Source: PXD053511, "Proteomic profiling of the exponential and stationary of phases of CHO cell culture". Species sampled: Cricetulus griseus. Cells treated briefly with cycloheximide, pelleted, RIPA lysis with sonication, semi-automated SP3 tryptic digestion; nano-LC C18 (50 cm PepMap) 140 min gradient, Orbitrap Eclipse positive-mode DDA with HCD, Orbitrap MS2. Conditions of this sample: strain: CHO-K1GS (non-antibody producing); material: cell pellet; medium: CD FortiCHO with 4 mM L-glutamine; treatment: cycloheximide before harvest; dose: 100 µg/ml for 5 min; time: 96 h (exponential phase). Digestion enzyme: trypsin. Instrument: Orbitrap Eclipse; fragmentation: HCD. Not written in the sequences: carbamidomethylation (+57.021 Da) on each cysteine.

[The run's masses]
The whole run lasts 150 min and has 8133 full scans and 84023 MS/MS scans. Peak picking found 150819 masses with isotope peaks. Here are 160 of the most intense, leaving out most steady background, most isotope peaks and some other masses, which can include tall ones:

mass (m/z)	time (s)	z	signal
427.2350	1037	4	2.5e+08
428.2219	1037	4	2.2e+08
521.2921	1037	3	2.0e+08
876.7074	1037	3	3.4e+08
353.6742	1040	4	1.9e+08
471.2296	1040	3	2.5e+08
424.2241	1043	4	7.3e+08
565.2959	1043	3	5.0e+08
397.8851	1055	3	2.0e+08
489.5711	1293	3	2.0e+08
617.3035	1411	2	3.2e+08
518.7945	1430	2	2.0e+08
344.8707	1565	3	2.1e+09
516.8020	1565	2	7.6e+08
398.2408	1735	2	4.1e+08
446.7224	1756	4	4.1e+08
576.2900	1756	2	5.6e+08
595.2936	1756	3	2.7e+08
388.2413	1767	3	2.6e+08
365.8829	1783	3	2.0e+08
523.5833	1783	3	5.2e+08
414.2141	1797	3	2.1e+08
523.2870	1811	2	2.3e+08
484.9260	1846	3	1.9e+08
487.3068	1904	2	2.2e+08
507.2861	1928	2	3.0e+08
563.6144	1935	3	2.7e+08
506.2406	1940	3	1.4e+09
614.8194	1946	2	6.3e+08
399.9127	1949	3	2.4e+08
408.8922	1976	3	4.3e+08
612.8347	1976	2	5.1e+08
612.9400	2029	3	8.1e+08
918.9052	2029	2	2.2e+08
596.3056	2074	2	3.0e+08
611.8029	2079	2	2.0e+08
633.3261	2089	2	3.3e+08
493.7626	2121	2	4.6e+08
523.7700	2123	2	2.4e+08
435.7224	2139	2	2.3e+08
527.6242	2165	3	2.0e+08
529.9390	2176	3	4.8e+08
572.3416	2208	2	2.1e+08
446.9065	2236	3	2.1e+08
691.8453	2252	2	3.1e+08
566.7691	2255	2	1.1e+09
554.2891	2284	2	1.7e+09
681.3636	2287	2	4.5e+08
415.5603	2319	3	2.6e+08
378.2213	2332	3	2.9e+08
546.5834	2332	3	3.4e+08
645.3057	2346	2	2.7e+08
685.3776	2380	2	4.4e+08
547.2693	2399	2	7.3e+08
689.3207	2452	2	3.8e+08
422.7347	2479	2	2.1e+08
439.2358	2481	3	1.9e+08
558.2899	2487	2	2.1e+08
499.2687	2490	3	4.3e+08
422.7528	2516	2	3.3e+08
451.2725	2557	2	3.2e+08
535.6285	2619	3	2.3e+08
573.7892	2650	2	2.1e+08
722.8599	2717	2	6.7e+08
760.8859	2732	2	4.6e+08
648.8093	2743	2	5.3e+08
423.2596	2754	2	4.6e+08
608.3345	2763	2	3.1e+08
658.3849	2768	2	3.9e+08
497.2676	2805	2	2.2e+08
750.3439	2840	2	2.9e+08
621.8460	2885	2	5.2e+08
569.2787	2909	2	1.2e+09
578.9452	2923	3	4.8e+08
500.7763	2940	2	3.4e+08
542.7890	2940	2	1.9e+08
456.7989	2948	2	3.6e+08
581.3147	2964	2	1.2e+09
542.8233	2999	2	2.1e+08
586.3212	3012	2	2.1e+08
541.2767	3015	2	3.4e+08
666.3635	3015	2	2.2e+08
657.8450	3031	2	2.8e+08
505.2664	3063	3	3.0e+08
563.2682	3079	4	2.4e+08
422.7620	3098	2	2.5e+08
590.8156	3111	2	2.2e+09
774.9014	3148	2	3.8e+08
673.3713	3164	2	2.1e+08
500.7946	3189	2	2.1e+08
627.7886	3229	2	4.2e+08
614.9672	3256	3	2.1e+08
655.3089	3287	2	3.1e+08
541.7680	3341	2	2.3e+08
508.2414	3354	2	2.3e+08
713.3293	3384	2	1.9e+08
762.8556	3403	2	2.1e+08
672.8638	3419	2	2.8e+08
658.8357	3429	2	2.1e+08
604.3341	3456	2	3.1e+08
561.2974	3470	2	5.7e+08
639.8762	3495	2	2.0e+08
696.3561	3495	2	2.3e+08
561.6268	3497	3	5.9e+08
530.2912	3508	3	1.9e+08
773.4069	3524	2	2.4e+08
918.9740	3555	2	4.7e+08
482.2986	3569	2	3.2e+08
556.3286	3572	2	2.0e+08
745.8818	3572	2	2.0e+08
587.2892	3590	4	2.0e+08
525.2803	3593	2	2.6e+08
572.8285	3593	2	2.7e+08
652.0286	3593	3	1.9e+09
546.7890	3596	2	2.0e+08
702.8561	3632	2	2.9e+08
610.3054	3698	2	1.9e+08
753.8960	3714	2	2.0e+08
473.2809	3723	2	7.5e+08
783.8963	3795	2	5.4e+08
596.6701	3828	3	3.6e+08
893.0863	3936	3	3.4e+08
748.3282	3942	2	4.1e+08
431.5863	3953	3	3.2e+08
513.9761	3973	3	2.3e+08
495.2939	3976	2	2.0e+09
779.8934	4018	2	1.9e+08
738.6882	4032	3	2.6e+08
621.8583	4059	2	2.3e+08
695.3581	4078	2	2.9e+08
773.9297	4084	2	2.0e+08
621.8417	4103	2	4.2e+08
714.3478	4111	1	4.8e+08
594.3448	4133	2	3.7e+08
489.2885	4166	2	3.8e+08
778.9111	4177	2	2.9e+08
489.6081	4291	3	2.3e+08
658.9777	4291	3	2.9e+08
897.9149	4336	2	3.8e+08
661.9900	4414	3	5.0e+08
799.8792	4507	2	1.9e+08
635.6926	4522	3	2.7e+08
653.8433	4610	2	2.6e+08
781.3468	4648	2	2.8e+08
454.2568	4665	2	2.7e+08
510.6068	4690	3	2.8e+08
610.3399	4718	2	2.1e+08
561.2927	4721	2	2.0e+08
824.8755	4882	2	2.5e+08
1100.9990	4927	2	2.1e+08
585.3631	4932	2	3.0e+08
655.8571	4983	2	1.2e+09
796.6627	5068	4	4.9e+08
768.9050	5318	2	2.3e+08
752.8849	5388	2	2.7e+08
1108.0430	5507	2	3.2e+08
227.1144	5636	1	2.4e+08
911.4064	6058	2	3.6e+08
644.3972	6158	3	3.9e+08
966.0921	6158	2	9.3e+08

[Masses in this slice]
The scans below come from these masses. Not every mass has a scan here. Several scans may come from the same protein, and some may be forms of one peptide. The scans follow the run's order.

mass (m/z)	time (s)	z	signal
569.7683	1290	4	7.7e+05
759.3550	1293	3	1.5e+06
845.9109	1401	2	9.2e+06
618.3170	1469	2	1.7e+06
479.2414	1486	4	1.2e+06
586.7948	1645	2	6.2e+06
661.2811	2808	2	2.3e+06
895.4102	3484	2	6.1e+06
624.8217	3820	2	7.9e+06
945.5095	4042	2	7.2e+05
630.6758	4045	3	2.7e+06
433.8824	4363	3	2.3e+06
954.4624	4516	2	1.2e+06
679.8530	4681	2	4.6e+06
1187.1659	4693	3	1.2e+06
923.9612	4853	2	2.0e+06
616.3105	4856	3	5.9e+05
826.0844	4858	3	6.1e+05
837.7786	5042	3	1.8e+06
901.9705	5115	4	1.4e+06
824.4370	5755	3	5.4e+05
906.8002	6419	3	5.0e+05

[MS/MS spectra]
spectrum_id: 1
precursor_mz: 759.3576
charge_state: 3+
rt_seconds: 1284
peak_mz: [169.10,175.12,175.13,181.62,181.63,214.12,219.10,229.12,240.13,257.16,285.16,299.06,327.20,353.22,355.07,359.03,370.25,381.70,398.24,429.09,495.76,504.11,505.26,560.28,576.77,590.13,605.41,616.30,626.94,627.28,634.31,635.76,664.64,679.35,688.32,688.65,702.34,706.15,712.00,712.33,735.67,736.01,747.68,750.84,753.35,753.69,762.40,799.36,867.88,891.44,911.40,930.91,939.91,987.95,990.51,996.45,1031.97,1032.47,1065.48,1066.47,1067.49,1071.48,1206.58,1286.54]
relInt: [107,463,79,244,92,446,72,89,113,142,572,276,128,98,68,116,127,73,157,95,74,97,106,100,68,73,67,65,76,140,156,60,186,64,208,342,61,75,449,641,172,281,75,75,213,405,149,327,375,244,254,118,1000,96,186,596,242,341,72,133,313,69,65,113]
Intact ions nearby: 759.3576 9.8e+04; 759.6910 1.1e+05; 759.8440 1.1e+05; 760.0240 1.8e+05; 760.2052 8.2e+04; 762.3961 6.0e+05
Annotated peaks: y4 (505.26) | y5 (634.31) | y6 (762.40) | y6++ (381.70) | y7 (891.44) | y8 (990.51) | y8++ (495.76) | y9++ (560.28) | y10 (1206.58) | y14++ (799.36) | y15++ (867.88) | y16++ (911.40) | y17++ (939.91) | y18++ (996.45) | y19++ (1031.97) | y19+++ (688.32) | y20++ (1067.49) | y20+++ (712.00) | y21+++ (735.67) | b3 (214.12) | b4 (285.16) | b5 (398.24) | b8 (679.35) | b14 (1286.54) | b21++ (1065.48) | y5-H2O (616.30) | y17-H2O++ (930.91) | a4 (257.16) | a5 (370.25) | prec-H2O+++ (753.35) | prec-NH3+++ (753.69) | internal-EV (229.12) | internal-AAAL (327.20) | y19+++ 13C (688.65) | y20+++ 13C (712.33) | y21+++ 13C (736.01) | y19++ 13C (1032.47)
Potential peptides: {"AAAALGSHGSCSSEVEKETQEK": "99%"}
Protein: V-type proton ATPase subunit G (Atp6v1g1, G3HHY9)

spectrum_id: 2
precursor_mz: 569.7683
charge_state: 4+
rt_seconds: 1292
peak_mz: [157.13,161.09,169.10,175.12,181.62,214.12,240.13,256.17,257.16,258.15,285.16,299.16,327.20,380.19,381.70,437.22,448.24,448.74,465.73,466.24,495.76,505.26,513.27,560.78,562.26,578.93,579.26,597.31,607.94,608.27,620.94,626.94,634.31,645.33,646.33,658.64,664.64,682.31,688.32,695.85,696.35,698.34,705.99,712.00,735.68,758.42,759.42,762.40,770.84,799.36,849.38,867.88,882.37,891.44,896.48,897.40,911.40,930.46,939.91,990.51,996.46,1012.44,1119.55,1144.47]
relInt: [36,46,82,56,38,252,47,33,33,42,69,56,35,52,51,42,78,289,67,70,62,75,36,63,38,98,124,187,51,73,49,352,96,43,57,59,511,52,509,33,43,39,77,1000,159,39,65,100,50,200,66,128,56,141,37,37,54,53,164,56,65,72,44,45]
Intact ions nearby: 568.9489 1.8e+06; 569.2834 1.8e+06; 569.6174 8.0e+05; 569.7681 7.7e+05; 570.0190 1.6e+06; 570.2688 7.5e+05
The same neutral mass as scan 1, at another charge and at about the same time. Recurring here: scan 1's y14++, y15++, y16++, y17++, y18++, y19+++, y20+++ and y21+++.
Annotated peaks: y4 (505.26) | y5 (634.31) | y6 (762.40) | y6++ (381.70) | y7 (891.44) | y8 (990.51) | y8++ (495.76) | y9 (1119.55) | y13++ (770.84) | y14++ (799.36) | y15++ (867.88) | y15+++ (578.93) | y16++ (911.40) | y16+++ (607.94) | y17++ (939.91) | y17+++ (626.94) | y18++ (996.46) | y18+++ (664.64) | y19+++ (688.32) | y20+++ (712.00) | y21+++ (735.68) | b3 (214.12) | b4 (285.16) | b13++ (579.26) | y2-H2O (258.15) | y7-H2O++ (437.22) | a4 (257.16) | internal-AAL (256.17) | internal-AAAL (327.20) | y16+++ 13C (608.27)
Potential peptides: {"AAAALGSHGSCSSEVEKETQEK": "99%"}
Protein: V-type proton ATPase subunit G (Atp6v1g1, G3HHY9)

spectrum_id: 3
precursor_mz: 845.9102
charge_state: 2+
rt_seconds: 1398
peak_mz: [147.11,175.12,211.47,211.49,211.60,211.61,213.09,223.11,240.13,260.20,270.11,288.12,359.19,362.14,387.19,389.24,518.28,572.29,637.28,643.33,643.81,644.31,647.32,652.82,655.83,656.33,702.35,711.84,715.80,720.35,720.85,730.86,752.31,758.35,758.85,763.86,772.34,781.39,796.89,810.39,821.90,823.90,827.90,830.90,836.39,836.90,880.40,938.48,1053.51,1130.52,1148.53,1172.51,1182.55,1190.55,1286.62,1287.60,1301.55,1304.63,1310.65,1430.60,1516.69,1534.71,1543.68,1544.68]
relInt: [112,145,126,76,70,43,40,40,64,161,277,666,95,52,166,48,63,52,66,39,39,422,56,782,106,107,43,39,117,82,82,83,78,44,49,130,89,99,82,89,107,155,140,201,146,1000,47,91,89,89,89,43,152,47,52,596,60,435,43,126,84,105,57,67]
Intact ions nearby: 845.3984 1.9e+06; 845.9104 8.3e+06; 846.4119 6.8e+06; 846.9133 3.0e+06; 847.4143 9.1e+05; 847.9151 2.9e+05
Annotated peaks: y1 (175.12) | y14 (1304.63) | y14++ (652.82) | y15++ (702.35) | y16++ (730.86) | y17++ (781.39) | b3 (288.12) | b4 (387.19) | b17 (1516.69) | b17++ (758.85) | y5-NH3 (572.29) | y6-NH3 (643.33) | y13-NH3 (1190.55) | y14-H2O (1286.62) | y14-NH3 (1287.60) | y14-H2O++ (643.81) | y14-NH3++ (644.31) | b2-H2O (213.09) | b3-H2O (270.11) | a4 (359.19) | prec-H2O++ (836.90)
Potential peptides: {"[Acetyl]-STGVPSGSSSAAAGSNRR": "90%"}
Protein: Vesicle-associated membrane protein 3 (Vamp3, A0A8C2MYE8)
Probable second peptide in the scan: YSEKEDKYEEEIK (2+, m/z 845.40): y1 (147.11) | y2 (260.20) | y3 (389.24) | y4 (518.28) | b5 (637.28) | y5 (647.32) | b6 (752.31) | y6 (810.39) | b7 (880.40) | y7 (938.48) | y8 (1053.51) | b9 (1172.51) | y9 (1182.55) | b10 (1301.55) | y10 (1310.65) | b11 (1430.60) | b12 (1543.68)

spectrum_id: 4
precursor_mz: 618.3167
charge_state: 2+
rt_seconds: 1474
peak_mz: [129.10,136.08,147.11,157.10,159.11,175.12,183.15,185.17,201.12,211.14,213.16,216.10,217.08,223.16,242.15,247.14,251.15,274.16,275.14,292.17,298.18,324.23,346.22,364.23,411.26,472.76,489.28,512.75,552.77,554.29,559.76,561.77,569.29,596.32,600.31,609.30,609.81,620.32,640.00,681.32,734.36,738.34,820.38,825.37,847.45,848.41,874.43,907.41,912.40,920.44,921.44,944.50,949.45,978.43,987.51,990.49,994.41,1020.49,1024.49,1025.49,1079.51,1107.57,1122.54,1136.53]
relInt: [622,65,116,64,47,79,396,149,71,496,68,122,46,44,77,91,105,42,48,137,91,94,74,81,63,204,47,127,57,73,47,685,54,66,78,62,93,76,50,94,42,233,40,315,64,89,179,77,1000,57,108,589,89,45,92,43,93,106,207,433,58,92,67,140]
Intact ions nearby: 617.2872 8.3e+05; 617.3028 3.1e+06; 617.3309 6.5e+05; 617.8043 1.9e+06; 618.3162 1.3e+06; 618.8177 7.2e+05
Annotated peaks: y1 (175.12) | y7 (681.32) | y8 (738.34) | y9 (825.37) | y10 (912.40) | y11 (1025.49) | y12 (1122.54) | y12++ (561.77) | b2 (211.14) | b3 (324.23) | b4 (411.26) | y12-H2O++ (552.77) | a2 (183.15) | prec-H2O++ (609.30) | internal-IS (201.12) | internal-PIS (298.18)
Potential peptides: {"LPISSGGSTSSSR": "99%"}
Protein: Adhesion G-protein coupled receptor G1 (Adgrg1, A0A9J7FJA0)
Probable second peptide in the scan: KYPSNTEGLVK (2+, m/z 618.34): y1 (147.11) | b2 (292.17) | b7 (820.38) | y8 (847.45) | y9 (944.50) | b9 (990.49) | y10 (1107.57)

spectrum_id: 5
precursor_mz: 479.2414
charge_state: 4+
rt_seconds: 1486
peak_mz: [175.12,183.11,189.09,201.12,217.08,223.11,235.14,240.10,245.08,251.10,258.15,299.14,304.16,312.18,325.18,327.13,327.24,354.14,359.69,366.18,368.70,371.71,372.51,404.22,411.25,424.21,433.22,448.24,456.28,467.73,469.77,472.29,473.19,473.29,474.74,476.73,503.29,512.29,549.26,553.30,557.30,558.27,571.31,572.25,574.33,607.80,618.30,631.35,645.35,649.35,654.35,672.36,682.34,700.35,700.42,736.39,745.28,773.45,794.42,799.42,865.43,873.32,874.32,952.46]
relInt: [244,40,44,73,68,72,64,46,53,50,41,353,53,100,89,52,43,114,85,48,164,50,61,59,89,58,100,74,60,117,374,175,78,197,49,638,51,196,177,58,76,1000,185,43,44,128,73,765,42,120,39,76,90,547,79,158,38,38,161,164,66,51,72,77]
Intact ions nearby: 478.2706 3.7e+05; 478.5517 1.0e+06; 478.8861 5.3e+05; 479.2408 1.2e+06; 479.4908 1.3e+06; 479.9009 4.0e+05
Annotated peaks: y1 (175.12) | y2 (312.18) | y3 (411.25) | y4 (512.29) | y5 (649.35) | y5++ (325.18) | y6 (736.39) | y6++ (368.70) | y7 (865.43) | y7++ (433.22) | y8 (952.46) | y8++ (476.73) | y9++ (558.27) | y9+++ (372.51) | y10++ (607.80) | b3 (327.24) | b4 (456.28) | b5 (571.31) | b6 (700.35) | b7 (799.42) | y6-H2O++ (359.69) | y7-H2O++ (424.21) | y8-H2O++ (467.73) | y9-H2O++ (549.26) | b5-H2O (553.30) | b6-H2O (682.34) | a6 (672.36) | prec-H2O++++ (474.74) | internal-TV-H2O (183.11) | internal-SE-CO (189.09) | internal-TV (201.12) | internal-SE (217.08) | internal-YS-CO (223.11) | internal-ED (245.08) | internal-YS (251.10) | internal-ESH (354.14) | internal-VEDE (473.19)
Potential peptides: {"KVVEDEVYSESHTVHR": "99%"}
Protein: RCC1-like G exchanging factor-like protein (Rcc1l, A0A8C2MLE6)
Probable second peptide in the scan: YYGAQTVR (2+, m/z 479.24): b2 (327.13) | y4 (503.29) | y5 (574.33) | y6 (631.35) | y7 (794.42)

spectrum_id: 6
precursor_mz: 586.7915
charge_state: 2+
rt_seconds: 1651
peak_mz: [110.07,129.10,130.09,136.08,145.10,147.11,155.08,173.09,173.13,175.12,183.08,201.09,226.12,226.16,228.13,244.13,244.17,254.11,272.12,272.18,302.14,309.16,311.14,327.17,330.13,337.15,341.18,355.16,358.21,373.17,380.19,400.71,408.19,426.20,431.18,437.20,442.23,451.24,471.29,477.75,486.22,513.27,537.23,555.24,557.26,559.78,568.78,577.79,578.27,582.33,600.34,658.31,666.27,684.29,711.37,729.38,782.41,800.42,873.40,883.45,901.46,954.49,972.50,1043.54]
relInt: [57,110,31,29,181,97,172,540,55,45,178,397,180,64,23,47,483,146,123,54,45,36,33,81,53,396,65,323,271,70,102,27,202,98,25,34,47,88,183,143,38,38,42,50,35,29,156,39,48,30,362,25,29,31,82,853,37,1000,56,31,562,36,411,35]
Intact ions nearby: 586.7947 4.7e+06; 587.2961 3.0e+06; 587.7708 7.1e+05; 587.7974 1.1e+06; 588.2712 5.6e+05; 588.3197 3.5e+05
Annotated peaks: y1 (147.11) | y2 (244.17) | y3 (358.21) | y4 (471.29) | y5 (600.34) | y6 (729.38) | y7 (800.42) | y7++ (400.71) | y8 (901.46) | y8++ (451.24) | y9 (972.50) | y10 (1043.54) | b2 (201.09) | b3 (272.12) | b4 (373.17) | y1-H2O (129.10) | y1-NH3 (130.09) | y2-H2O (226.16) | y3-NH3 (341.18) | y5-H2O (582.33) | y6-H2O (711.37) | y7-H2O (782.41) | y8-H2O (883.45) | y8-H2O++ (442.23) | y9-H2O (954.49) | y9-H2O++ (477.75) | y10-H2O++ (513.27) | b2-H2O (183.08) | b3-H2O (254.11) | b4-H2O (355.16) | b5-H2O (426.20) | b6-H2O (555.24) | b7-H2O (684.29) | a2 (173.09) | a3 (244.13) | prec-H2O++ (577.79) | internal-LN (228.13) | internal-TAE (302.14) | internal-AEE (330.13) | internal-TAEE (431.18) | internal-EELN (486.22)
Potential peptides: {"EAATAEELNPK": "90%"}
Protein: Nucleosome assembly protein 1-like 4 (Nap1l4, A0A8C2MEZ2)

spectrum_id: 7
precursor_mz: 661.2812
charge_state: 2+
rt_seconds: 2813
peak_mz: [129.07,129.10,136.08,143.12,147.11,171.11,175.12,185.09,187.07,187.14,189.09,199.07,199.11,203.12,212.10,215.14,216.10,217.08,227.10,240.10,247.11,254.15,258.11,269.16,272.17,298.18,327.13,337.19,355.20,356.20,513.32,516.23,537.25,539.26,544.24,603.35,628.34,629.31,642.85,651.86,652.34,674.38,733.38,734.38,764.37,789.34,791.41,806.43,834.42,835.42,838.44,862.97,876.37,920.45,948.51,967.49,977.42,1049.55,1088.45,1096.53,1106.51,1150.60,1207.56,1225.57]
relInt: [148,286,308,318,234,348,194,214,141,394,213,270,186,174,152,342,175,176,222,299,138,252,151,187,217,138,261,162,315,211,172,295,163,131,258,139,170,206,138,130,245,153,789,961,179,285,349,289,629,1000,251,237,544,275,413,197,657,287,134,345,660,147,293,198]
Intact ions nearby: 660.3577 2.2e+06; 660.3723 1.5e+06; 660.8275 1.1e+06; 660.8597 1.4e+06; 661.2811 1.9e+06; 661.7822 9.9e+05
Annotated peaks: y2 (269.16) | y3 (356.20) | y4 (516.23) | y5 (629.31) | y6 (789.34) | y7 (876.37) | y8 (977.42) | b2 (217.08) | y9-NH3 (1088.45) | y9-H2O++ (544.24) | b2-H2O (199.07) | b3-H2O (327.13) | a2 (189.09)
Potential peptides: {"DTQTSCLCSHL": "99%"}
Protein: Adhesion G-protein coupled receptor G1 (Adgrg1, A0A9J7FJA0)

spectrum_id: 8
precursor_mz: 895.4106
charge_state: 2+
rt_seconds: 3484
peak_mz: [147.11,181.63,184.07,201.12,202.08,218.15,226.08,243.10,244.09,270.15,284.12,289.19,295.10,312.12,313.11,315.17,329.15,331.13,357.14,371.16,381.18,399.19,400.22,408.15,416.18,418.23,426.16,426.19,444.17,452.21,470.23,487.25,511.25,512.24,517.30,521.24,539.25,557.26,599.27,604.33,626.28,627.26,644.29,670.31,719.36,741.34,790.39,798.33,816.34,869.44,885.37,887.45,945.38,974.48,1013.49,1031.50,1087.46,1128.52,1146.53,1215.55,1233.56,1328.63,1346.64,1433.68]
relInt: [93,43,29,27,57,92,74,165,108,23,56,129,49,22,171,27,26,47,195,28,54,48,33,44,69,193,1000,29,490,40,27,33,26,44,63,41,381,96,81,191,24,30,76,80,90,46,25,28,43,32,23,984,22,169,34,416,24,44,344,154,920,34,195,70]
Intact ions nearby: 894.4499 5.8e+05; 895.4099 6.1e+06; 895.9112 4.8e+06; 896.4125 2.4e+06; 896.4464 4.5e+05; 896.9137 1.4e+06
Annotated peaks: y1 (147.11) | y2 (218.15) | y3 (289.19) | y4 (418.23) | y5 (517.30) | y6 (604.33) | y7 (719.36) | y8 (790.39) | y9 (887.45) | y10 (974.48) | y11 (1031.50) | y12 (1146.53) | y13 (1233.56) | y14 (1346.64) | y15 (1433.68) | b2 (243.10) | b3 (357.14) | b4 (444.17) | b5 (557.26) | b6 (644.29) | b8 (816.34) | y2-NH3 (201.12) | y4-H2O (400.22) | y9-H2O (869.44) | y11-H2O (1013.49) | y12-H2O (1128.52) | y13-H2O (1215.55) | y14-H2O (1328.63) | b4-H2O (426.16) | b5-H2O (539.25) | b6-H2O (626.28) | b6-NH3 (627.26) | b8-H2O (798.33) | a3 (329.15) | a4 (416.18) | internal-NS-H2O (184.07) | internal-NS (202.08) | internal-EN-H2O (226.08) | internal-EN (244.09) | internal-PAD (284.12) | internal-ENS-H2O (313.11) | internal-NSL (315.17) | internal-ENS (331.13) | internal-SPAD (371.16) | internal-PADSV (470.23) | internal-PADSVE (599.27)
Potential peptides: {"[Acetyl]-AENSLSDGSPADSVEAAK": "99%"}
Protein: Nucleosome assembly protein 1-like 4 (Nap1l4, A0A8C2MEZ2)

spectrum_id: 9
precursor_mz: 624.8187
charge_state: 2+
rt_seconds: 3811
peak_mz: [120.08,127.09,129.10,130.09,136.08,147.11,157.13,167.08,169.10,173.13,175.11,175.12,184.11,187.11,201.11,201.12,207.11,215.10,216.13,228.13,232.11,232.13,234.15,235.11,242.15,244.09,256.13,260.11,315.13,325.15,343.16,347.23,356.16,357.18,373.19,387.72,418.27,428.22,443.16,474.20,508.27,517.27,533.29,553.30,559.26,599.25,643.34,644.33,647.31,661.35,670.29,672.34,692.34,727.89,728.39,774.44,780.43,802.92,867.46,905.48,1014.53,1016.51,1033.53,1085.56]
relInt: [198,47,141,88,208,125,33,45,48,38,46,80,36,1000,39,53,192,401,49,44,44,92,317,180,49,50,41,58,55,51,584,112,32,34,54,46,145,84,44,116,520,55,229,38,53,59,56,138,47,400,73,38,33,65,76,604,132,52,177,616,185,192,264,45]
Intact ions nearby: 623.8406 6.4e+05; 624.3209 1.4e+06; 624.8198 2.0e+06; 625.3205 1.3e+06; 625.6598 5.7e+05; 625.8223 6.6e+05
Annotated peaks: y1 (147.11) | y5 (553.30) | y8 (780.43) | y9 (867.46) | y10 (1014.53) | y11 (1085.56) | b2 (235.11) | y1-H2O (129.10) | y1-NH3 (130.09) | y2-NH3 (201.12) | a2 (207.11) | Imm-F (120.08) | Imm-Y (136.08)
Potential peptides: {"YAFSGVAFTSAK": "95%"}
Protein: Thymidylate kinase (Dtymk, A0A8C2QBX0)
Probable second peptide in the scan: DVQMLQDAISK (2+, m/z 624.32): b2 (215.10) | y2 (234.15) | b3 (343.16) | y3 (347.23) | y4 (418.27) | b4 (474.20) | y5 (533.29) | y6 (661.35) | y7 (774.44) | y8 (905.48) | y9 (1033.53)

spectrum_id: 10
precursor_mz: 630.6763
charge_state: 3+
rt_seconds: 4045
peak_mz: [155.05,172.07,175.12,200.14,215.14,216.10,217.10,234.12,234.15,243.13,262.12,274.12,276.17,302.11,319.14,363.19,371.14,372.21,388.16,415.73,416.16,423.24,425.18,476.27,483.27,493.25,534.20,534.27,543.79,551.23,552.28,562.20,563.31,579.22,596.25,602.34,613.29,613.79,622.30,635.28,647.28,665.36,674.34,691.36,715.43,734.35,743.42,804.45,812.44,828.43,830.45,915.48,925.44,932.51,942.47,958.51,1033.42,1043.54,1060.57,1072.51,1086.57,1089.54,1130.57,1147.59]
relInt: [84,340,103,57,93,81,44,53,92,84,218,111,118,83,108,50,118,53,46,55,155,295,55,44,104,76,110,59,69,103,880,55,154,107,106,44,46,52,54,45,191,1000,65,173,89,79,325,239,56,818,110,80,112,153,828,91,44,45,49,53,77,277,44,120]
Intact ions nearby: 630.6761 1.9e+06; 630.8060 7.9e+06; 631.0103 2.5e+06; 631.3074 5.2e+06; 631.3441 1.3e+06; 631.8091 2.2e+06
Annotated peaks: y2 (234.15) | y3 (363.19) | y4 (476.27) | y5 (563.31) | y6 (691.36) | y7 (804.45) | y8 (932.51) | y9 (1060.57) | y10 (1147.59) | b5 (483.27) | b7 (743.42) | b7++ (372.21) | b8 (830.45) | b8++ (415.73) | b9 (958.51) | b10 (1086.57) | b10++ (543.79) | y6-NH3 (674.34) | y8-NH3 (915.48) | y9-NH3 (1043.54) | y10-NH3 (1130.57) | b8-H2O (812.44) | a7 (715.43)
Potential peptides: {"RPSAAFISQQLQSLESK": "99%"}
Protein: Adhesion G-protein coupled receptor G1 (Adgrg1, A0A9J7FJA0)
Probable second peptide in the scan: GNFNYIEFTR (2+, m/z 630.81): b2 (172.07) | y1 (175.12) | y2 (276.17) | b3 (319.14) | y3 (423.24) | y4 (552.28) | b5 (596.25) | y5 (665.36) | y6 (828.43) | y7 (942.47) | y8 (1089.54)

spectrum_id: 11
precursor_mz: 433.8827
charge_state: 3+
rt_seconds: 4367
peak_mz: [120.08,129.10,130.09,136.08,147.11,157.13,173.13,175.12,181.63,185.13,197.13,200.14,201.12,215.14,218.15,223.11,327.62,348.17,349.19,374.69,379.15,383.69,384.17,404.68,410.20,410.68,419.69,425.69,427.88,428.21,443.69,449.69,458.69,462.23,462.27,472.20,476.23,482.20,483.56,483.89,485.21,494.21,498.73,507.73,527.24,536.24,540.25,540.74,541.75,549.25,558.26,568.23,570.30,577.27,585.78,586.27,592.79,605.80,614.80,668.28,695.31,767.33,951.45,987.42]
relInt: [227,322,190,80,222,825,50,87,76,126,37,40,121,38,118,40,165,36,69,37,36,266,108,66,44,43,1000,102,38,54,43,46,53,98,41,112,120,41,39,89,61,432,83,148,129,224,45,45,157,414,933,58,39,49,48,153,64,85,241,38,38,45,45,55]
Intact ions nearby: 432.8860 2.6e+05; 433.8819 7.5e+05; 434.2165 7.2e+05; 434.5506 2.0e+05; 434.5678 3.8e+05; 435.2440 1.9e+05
Annotated peaks: y1 (147.11) | y2 (218.15) | y3 (349.19) | y4 (462.27) | y10++ (507.73) | y11++ (558.26) | y12++ (614.80) | y12+++ (410.20) | b2 (185.13) | b10 (951.45) | y1-H2O (129.10) | y1-NH3 (130.09) | y2-H2O (200.14) | y2-NH3 (201.12) | y10-H2O++ (498.73) | y11-H2O++ (549.25) | y12-H2O++ (605.80) | a2 (157.13) | prec-H2O+++ (427.88) | prec-NH3+++ (428.21) | internal-IT-H2O (197.13) | internal-IT (215.14)
Potential peptides: {"AITGASLADIMAK with a calcium ion in place of two protons (+37.947 Da) (unlocalised)": "90%"}
Protein: Large ribosomal subunit protein eL24 (Rpl24, A0A8C2M7D0)

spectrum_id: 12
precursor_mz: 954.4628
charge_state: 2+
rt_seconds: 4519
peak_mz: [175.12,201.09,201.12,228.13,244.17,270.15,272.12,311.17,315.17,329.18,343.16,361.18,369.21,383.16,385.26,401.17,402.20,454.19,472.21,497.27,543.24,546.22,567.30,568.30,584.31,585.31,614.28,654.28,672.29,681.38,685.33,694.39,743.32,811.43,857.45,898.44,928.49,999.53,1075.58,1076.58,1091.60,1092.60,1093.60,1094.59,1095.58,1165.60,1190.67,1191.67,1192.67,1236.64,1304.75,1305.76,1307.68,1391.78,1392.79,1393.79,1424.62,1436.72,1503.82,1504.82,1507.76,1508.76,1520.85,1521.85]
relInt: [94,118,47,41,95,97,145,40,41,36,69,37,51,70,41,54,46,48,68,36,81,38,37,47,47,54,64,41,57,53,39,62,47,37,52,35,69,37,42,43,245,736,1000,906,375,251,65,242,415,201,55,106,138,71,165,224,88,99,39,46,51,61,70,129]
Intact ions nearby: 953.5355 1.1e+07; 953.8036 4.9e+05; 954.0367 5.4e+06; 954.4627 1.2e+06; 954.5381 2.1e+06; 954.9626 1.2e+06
Annotated peaks: y1 (175.12) | y3 (361.18) | y7 (898.44) | y10 (1165.60) | y11 (1236.64) | y12 (1307.68) | y13 (1436.72) | y14 (1507.76) | b2 (201.09) | b3 (272.12) | b4 (401.17) | b5 (472.21) | b7 (672.29) | b8 (743.32) | b4-H2O (383.16) | b5-H2O (454.19) | b7-H2O (654.28) | y14 13C (1508.76)
Potential peptides: {"EAAEAEAAAPVFQYVGER": "99%"}
Protein: RCC1-like G exchanging factor-like protein (Rcc1l, A0A8C2MLE6)
Probable second peptide in the scan: ISSVQSIVPALEIANAHR (2+, m/z 953.04): b2 (201.12) | y5 (568.30) | y6 (681.38) | y10 (1091.60) | y11 (1190.67)

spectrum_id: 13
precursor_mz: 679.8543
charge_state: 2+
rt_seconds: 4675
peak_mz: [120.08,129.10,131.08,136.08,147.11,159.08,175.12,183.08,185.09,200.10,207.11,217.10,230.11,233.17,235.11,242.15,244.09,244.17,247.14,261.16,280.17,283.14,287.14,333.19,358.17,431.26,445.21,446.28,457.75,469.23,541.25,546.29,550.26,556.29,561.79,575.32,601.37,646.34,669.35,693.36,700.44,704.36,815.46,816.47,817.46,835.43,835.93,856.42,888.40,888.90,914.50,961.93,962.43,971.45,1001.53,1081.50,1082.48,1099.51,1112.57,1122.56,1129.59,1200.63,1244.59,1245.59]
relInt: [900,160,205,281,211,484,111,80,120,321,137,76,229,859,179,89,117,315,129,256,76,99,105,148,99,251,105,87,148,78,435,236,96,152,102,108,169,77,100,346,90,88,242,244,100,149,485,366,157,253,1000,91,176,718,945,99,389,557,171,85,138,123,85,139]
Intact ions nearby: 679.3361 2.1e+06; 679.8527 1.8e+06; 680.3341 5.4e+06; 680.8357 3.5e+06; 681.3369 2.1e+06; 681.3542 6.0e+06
Annotated peaks: y1 (147.11) | y2 (333.19) | y3 (446.28) | y4 (575.32) | y5 (704.36) | y7 (914.50) | y7++ (457.75) | y8 (1001.53) | y9 (1129.59) | y10 (1200.63) | b2 (159.08) | b3 (230.11) | b4 (358.17) | b5 (445.21) | y1-H2O (129.10) | y9-NH3 (1112.57) | y9-H2O++ (556.29) | a2 (131.08) | internal-AQS (287.14) | internal-PLEE (469.23)
Potential peptides: {"SAAQSPLEELWK": "99%"}
Protein: Thymidylate kinase (Dtymk, A0A8C2QBX0)
Probable second peptide in the scan: FLQDYFDGNLK (2+, m/z 680.33): b2 (261.16) | y4 (431.26) | y5 (546.29) | y6 (693.36) | y7 (856.42) | y8 (971.45) | y9 (1099.51)

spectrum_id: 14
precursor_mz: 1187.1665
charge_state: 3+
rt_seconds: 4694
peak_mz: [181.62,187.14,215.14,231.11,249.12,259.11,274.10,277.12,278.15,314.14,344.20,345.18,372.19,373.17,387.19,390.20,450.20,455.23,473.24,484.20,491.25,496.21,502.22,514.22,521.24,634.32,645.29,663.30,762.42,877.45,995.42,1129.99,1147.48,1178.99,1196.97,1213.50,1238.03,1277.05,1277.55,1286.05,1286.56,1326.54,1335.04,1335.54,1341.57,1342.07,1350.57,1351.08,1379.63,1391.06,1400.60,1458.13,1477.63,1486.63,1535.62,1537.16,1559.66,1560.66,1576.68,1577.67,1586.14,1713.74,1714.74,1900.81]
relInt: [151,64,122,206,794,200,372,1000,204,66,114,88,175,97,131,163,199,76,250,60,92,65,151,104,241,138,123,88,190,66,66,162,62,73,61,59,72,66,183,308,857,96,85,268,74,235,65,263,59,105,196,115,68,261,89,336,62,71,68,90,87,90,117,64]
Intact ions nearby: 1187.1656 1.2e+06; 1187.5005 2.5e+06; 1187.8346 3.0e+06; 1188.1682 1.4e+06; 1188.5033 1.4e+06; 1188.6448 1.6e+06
Annotated peaks: y2 (278.15) | y4 (450.20) | y5 (521.24) | y6 (634.32) | y7 (762.42) | y8 (877.45) | y23++ (1335.04) | b2 (277.12) | b3 (390.20) | b4 (491.25) | b6 (663.30) | y14-H3PO4 (1576.68) | y15-H3PO4 (1713.74) | y23-H3PO4++ (1286.05) | y23-NH3++ (1326.54) | y24-NH3++ (1391.06) | b2-H2O (259.11) | b3-H2O (372.19) | b4-H2O (473.24) | b6-H2O (645.29) | a2 (249.12) | internal-IT-CO (187.14) | internal-IT (215.14) | internal-TGD (274.10) | internal-PTD (314.14) | internal-EDK (373.17) | internal-ITGD (387.19) | internal-EEDK (502.22) | internal-PTDAE (514.22) | y23-H3PO4++ 13C (1286.56) | y15-H3PO4 13C (1714.74)
Potential peptides: {"EFITGDVEPTDAESAWHS[Phospho]ENEEEDKLAGDMK": "60%", "EFITGDVEPTDAES[Phospho]AWHSENEEEDKLAGDMK": "15%"}
Protein: Nucleosome assembly protein 1-like 4 (Nap1l4, A0A8C2MEZ2), if the peptide is right

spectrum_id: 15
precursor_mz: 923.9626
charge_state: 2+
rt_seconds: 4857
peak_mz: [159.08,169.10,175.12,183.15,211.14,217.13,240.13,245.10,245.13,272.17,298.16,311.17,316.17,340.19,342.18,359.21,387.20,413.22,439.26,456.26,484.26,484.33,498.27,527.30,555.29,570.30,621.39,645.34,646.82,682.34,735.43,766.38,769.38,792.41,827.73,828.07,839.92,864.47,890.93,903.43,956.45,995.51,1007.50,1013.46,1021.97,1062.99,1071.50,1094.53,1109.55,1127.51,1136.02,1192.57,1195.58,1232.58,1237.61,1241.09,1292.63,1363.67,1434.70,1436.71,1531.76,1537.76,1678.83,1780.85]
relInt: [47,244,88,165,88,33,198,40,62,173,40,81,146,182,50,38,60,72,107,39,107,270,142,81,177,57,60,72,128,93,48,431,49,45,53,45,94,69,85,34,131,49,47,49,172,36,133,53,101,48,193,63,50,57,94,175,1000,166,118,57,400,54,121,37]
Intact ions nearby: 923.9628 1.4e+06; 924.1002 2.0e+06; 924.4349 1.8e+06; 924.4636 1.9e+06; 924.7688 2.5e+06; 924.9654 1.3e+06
Annotated peaks: y1 (175.12) | y2 (272.17) | y4 (498.27) | y5 (645.34) | y6 (792.41) | y8 (1007.50) | y9 (1094.53) | y10 (1195.58) | y11 (1292.63) | y11++ (646.82) | y12 (1363.67) | y12++ (682.34) | y13 (1434.70) | y14 (1531.76) | y14++ (766.38) | y15 (1678.83) | y15++ (839.92) | b2 (169.10) | b3 (316.17) | b4 (413.22) | b5 (484.26) | b6 (555.29) | y7-NH3 (903.43) | b3-H2O (298.16) | a5 (456.26) | a6 (527.30) | internal-PF-CO (217.13) | internal-PAA (240.13) | internal-PF (245.13) | internal-PFP (342.18) | internal-FPAA (387.20)
Potential peptides: {"APFPAAPTSSQFFPEPR": "99%"}
Protein: Adhesion G-protein coupled receptor G1 (Adgrg1, A0A9J7FJA0)
Probable second peptide in the scan: SAMPIEVMMNETAQQNMENHPVIR (3+, m/z 924.10): b2 (159.08) | y4 (484.33) | y5 (621.39) | y6 (735.43) | y7 (864.47) | y8 (995.51) | y9 (1109.55) | y10 (1237.61) | y12 (1436.71) | y13 (1537.76) | y15 (1780.85)

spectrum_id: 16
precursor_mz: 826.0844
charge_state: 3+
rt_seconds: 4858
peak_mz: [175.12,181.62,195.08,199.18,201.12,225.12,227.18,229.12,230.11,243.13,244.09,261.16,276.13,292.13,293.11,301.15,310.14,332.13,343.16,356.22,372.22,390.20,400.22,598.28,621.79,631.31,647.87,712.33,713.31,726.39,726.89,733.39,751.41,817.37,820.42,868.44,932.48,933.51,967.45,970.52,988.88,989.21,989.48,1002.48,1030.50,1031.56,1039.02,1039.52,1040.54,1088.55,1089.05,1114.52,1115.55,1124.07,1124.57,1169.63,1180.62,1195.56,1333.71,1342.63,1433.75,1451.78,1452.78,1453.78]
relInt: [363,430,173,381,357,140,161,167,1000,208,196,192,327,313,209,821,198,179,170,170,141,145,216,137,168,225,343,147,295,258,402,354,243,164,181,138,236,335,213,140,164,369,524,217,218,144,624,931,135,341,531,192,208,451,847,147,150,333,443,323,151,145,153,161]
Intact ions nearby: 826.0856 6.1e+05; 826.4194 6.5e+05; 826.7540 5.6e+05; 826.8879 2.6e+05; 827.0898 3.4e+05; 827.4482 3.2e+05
Annotated peaks: y2 (261.16) | y3 (390.20) | y6 (733.39) | y7 (820.42) | y8 (933.51) | y10 (1169.63) | y12 (1433.75) | y17++ (989.48) | y18++ (1039.02) | y19++ (1088.55) | y20++ (1124.07) | b2 (230.11) | b3 (301.15) | b4 (400.22) | y18-NH3++ (1030.50) | y20-NH3++ (1115.55) | a4 (372.22) | internal-VDQ (343.16) | y18++ 13C (1039.52) | y19++ 13C (1089.05) | y20++ 13C (1124.57)
Potential peptides: {"TQAVVDQSDVYTHVLSPFVENK": "99%"}
Protein: Regulator of MON1-CCZ1 complex (Rmc1, A0A3L7I2J4)

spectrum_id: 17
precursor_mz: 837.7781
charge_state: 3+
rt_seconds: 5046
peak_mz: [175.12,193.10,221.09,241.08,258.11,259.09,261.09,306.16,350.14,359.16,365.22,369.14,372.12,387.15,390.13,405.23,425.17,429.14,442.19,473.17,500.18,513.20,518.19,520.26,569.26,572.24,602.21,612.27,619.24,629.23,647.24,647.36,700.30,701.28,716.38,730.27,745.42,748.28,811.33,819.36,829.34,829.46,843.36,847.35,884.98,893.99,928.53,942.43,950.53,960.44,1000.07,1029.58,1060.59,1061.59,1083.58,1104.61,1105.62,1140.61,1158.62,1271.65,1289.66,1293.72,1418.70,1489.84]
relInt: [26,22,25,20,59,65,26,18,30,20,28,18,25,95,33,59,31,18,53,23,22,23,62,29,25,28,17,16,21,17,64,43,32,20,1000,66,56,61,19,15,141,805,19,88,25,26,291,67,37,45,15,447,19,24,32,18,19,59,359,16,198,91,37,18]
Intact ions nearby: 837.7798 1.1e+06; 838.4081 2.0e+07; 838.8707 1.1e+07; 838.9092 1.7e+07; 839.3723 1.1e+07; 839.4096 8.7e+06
Annotated peaks: y9 (1083.58) | y11 (1293.72) | y11++ (647.36) | y13 (1489.84) | y13++ (745.42) | y15++ (829.46) | y16++ (893.99) | y17++ (950.53) | y18++ (1000.07) | b2 (221.09) | b3 (350.14) | b4 (513.20) | b5 (612.27) | y16-H2O++ (884.98) | a2 (193.10) | internal-QET (359.16) | internal-PAPV (365.22)
Potential peptides: {"GYEYVLEPAPVPLPLDRPQETK": "90%"}
Protein: RCC1-like G exchanging factor-like protein (Rcc1l, A0A8C2MLE6)
Probable second peptide in the scan: GAEEMETVIPVDVMR (2+, m/z 838.41): y1 (175.12) | b3 (258.11) | y2 (306.16) | b4 (387.15) | y3 (405.23) | b5 (518.19) | y4 (520.26) | b6 (647.24) | y6 (716.38) | b7 (748.28) | b8 (847.35) | y8 (928.53) | b9 (960.44) | y9 (1029.58) | y10 (1158.62) | y11 (1289.66) | y12 (1418.70)

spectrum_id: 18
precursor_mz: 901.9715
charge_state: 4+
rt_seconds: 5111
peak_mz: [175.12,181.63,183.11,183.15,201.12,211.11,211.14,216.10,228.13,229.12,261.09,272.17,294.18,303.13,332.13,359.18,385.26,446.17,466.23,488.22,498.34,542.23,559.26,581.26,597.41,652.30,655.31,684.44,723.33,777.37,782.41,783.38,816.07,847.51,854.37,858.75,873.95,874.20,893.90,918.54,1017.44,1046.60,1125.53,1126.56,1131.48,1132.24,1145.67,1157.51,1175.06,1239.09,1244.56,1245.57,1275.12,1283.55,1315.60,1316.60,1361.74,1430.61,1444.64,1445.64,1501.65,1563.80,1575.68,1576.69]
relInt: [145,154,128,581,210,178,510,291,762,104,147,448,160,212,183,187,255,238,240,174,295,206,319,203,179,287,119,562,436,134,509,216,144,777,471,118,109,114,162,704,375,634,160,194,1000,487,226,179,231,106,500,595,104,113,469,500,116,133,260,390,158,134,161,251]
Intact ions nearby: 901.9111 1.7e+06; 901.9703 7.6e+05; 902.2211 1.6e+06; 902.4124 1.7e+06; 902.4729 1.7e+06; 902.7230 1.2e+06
Annotated peaks: y1 (175.12) | y2 (272.17) | y3 (385.26) | y4 (498.34) | y5 (597.41) | y6 (684.44) | y7 (847.51) | y8 (918.54) | y9 (1046.60) | y10 (1145.67) | y12 (1361.74) | y30+++ (1132.24) | b2 (211.14) | a2 (183.15)
Potential peptides: {"LPPTAGLEDLQIHSQKEEEQSEVQAYSVLLPR": "90%"}
Protein: Adhesion G-protein coupled receptor G1 (Adgrg1, A0A9J7FJA0)
Probable second peptide in the scan: LNMEAINYMAADGDFK (2+, m/z 901.91): b2 (228.13) | y2 (294.18) | b3 (359.18) | y4 (466.23) | b4 (488.22) | b5 (559.26) | y5 (581.26) | y6 (652.30) | y7 (723.33) | y8 (854.37) | y9 (1017.44) | y10 (1131.48) | y11 (1244.56) | y12 (1315.60) | y13 (1444.64) | y14 (1575.68)

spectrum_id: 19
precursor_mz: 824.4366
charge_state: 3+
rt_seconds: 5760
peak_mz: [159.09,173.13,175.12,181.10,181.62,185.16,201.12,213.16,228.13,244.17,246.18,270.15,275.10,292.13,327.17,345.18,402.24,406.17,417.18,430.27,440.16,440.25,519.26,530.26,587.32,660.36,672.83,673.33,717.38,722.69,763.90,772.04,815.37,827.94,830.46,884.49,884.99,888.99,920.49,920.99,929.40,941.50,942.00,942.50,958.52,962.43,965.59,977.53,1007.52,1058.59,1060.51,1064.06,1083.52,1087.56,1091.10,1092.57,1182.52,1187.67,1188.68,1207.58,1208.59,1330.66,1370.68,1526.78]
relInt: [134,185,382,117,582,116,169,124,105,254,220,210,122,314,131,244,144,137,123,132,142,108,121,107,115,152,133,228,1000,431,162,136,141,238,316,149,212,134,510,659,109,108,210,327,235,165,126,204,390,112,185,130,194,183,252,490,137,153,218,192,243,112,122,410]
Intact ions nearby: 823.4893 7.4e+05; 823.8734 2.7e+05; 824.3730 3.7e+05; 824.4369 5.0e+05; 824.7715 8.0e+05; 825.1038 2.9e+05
Annotated peaks: y2 (246.18) | y6 (660.36) | y7 (717.38) | y8 (830.46) | y9 (958.52) | y10 (1087.56) | y12 (1330.66) | y14 (1526.78) | y14++ (763.90) | y15++ (827.94) | y16++ (884.49) | y17++ (942.00) | y18++ (1007.52) | y19++ (1064.06) | y20++ (1092.57) | b4 (345.18) | y9-NH3 (941.50) | b3-H2O (270.15) | b4-H2O (327.17) | b5-H2O (440.25) | internal-IGG (228.13) | internal-GLMD (417.18) | Imm-W (159.09) | y16++ 13C (884.99) | y17++ 13C (942.50)
Potential peptides: {"SSIGLMDIKPVGWEQIGGLEDVK": "99%"}
Protein: ATPase family gene 2 protein homolog B (A0A8C2MWX3)

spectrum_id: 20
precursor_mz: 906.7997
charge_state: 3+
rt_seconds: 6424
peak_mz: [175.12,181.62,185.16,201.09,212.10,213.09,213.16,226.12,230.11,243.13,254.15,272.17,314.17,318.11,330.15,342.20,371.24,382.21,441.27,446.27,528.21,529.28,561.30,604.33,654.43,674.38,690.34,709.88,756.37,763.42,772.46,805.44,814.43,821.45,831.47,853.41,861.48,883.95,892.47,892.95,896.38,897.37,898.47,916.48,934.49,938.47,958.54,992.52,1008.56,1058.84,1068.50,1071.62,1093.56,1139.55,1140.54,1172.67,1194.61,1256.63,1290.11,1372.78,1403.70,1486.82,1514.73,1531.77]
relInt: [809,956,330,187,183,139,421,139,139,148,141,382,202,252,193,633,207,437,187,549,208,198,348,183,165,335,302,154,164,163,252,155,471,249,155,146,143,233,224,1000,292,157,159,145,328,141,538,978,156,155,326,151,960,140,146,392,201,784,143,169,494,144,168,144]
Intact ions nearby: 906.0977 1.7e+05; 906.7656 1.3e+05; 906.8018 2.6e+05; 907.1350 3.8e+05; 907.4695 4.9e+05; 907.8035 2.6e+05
Annotated peaks: y1 (175.12) | y4 (446.27) | y5 (561.30) | y6 (674.38) | y7 (821.45) | y9 (992.52) | y10 (1093.56) | y11 (1256.63) | y12 (1403.70) | y13 (1531.77) | y16++ (892.95) | b2 (213.16) | b3 (342.20) | b4 (441.27) | b5 (604.33) | b8 (934.49) | y3-H2O (371.24) | y13-NH3 (1514.73) | y16-H2O++ (883.95) | b8-H2O (916.48) | a2 (185.16) | internal-TQ-H2O (212.10) | internal-QP (226.12) | internal-TQ (230.11) | internal-LE (243.13) | internal-PGV (254.15) | internal-QPGV (382.21) | internal-PGVQF (529.28)
Potential peptides: {"VLEVYTTQPGVQFYTGNFLDGTLR": "99%"}
Protein: Aldose 1-epimerase (Galm, G3HSZ6)

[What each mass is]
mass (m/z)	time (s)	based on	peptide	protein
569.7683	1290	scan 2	AAAALGSHGSCSSEVEKETQEK	Atp6v1g1
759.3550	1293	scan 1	AAAALGSHGSCSSEVEKETQEK	Atp6v1g1
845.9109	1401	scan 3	[Acetyl]-STGVPSGSSSAAAGSNRR	Vamp3
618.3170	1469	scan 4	LPISSGGSTSSSR	Adgrg1
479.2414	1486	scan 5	KVVEDEVYSESHTVHR	Rcc1l
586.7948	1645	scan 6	EAATAEELNPK	Nap1l4
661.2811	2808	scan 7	DTQTSCLCSHL	Adgrg1
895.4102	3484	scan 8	[Acetyl]-AENSLSDGSPADSVEAAK	Nap1l4
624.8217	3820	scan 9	YAFSGVAFTSAK	Dtymk
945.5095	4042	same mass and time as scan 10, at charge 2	RPSAAFISQQLQSLESK	Adgrg1
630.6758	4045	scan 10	RPSAAFISQQLQSLESK	Adgrg1
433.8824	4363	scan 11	AITGASLADIMAK with a calcium ion in place of two protons (+37.947 Da); the site is not settled	Rpl24
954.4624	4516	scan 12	EAAEAEAAAPVFQYVGER	Rcc1l
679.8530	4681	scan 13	SAAQSPLEELWK	Dtymk
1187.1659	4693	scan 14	EFITGDVEPTDAESAWHS[Phospho]ENEEEDKLAGDMK (uncertain)	Nap1l4, if the peptide is right
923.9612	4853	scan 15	APFPAAPTSSQFFPEPR	Adgrg1
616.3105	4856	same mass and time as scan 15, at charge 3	APFPAAPTSSQFFPEPR	Adgrg1
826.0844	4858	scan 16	TQAVVDQSDVYTHVLSPFVENK	Rmc1
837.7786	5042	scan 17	GYEYVLEPAPVPLPLDRPQETK	Rcc1l
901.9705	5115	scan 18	LPPTAGLEDLQIHSQKEEEQSEVQAYSVLLPR	Adgrg1
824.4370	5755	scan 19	SSIGLMDIKPVGWEQIGGLEDVK	ATPase family gene 2 protein homolog B (A0A8C2MWX3)
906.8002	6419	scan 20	VLEVYTTQPGVQFYTGNFLDGTLR	Galm

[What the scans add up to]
- Scans 4, 7, 10, 15 and 18: 5 peptides of Adhesion G-protein coupled receptor G1 (Adgrg1, A0A9J7FJA0). These scans cover residues 74-90, 204-220, 245-276, 377-387 and 680-692 of its 693 residues.
- Scans 5, 12 and 17: 3 peptides of RCC1-like G exchanging factor-like protein (Rcc1l, A0A8C2MLE6). These scans cover residues 34-51, 151-172 and 206-221 of its 461 residues.
- Scans 6 and 8: 2 peptides of Nucleosome assembly protein 1-like 4 (Nap1l4, A0A8C2MEZ2). These scans cover residues 2-19 and 147-157 of its 386 residues. Scan 14 may belong here too.
- Scans 9 and 13: 2 peptides of Thymidylate kinase (Dtymk, A0A8C2QBX0). These scans cover residues 98-109 and 201-212 of its 212 residues.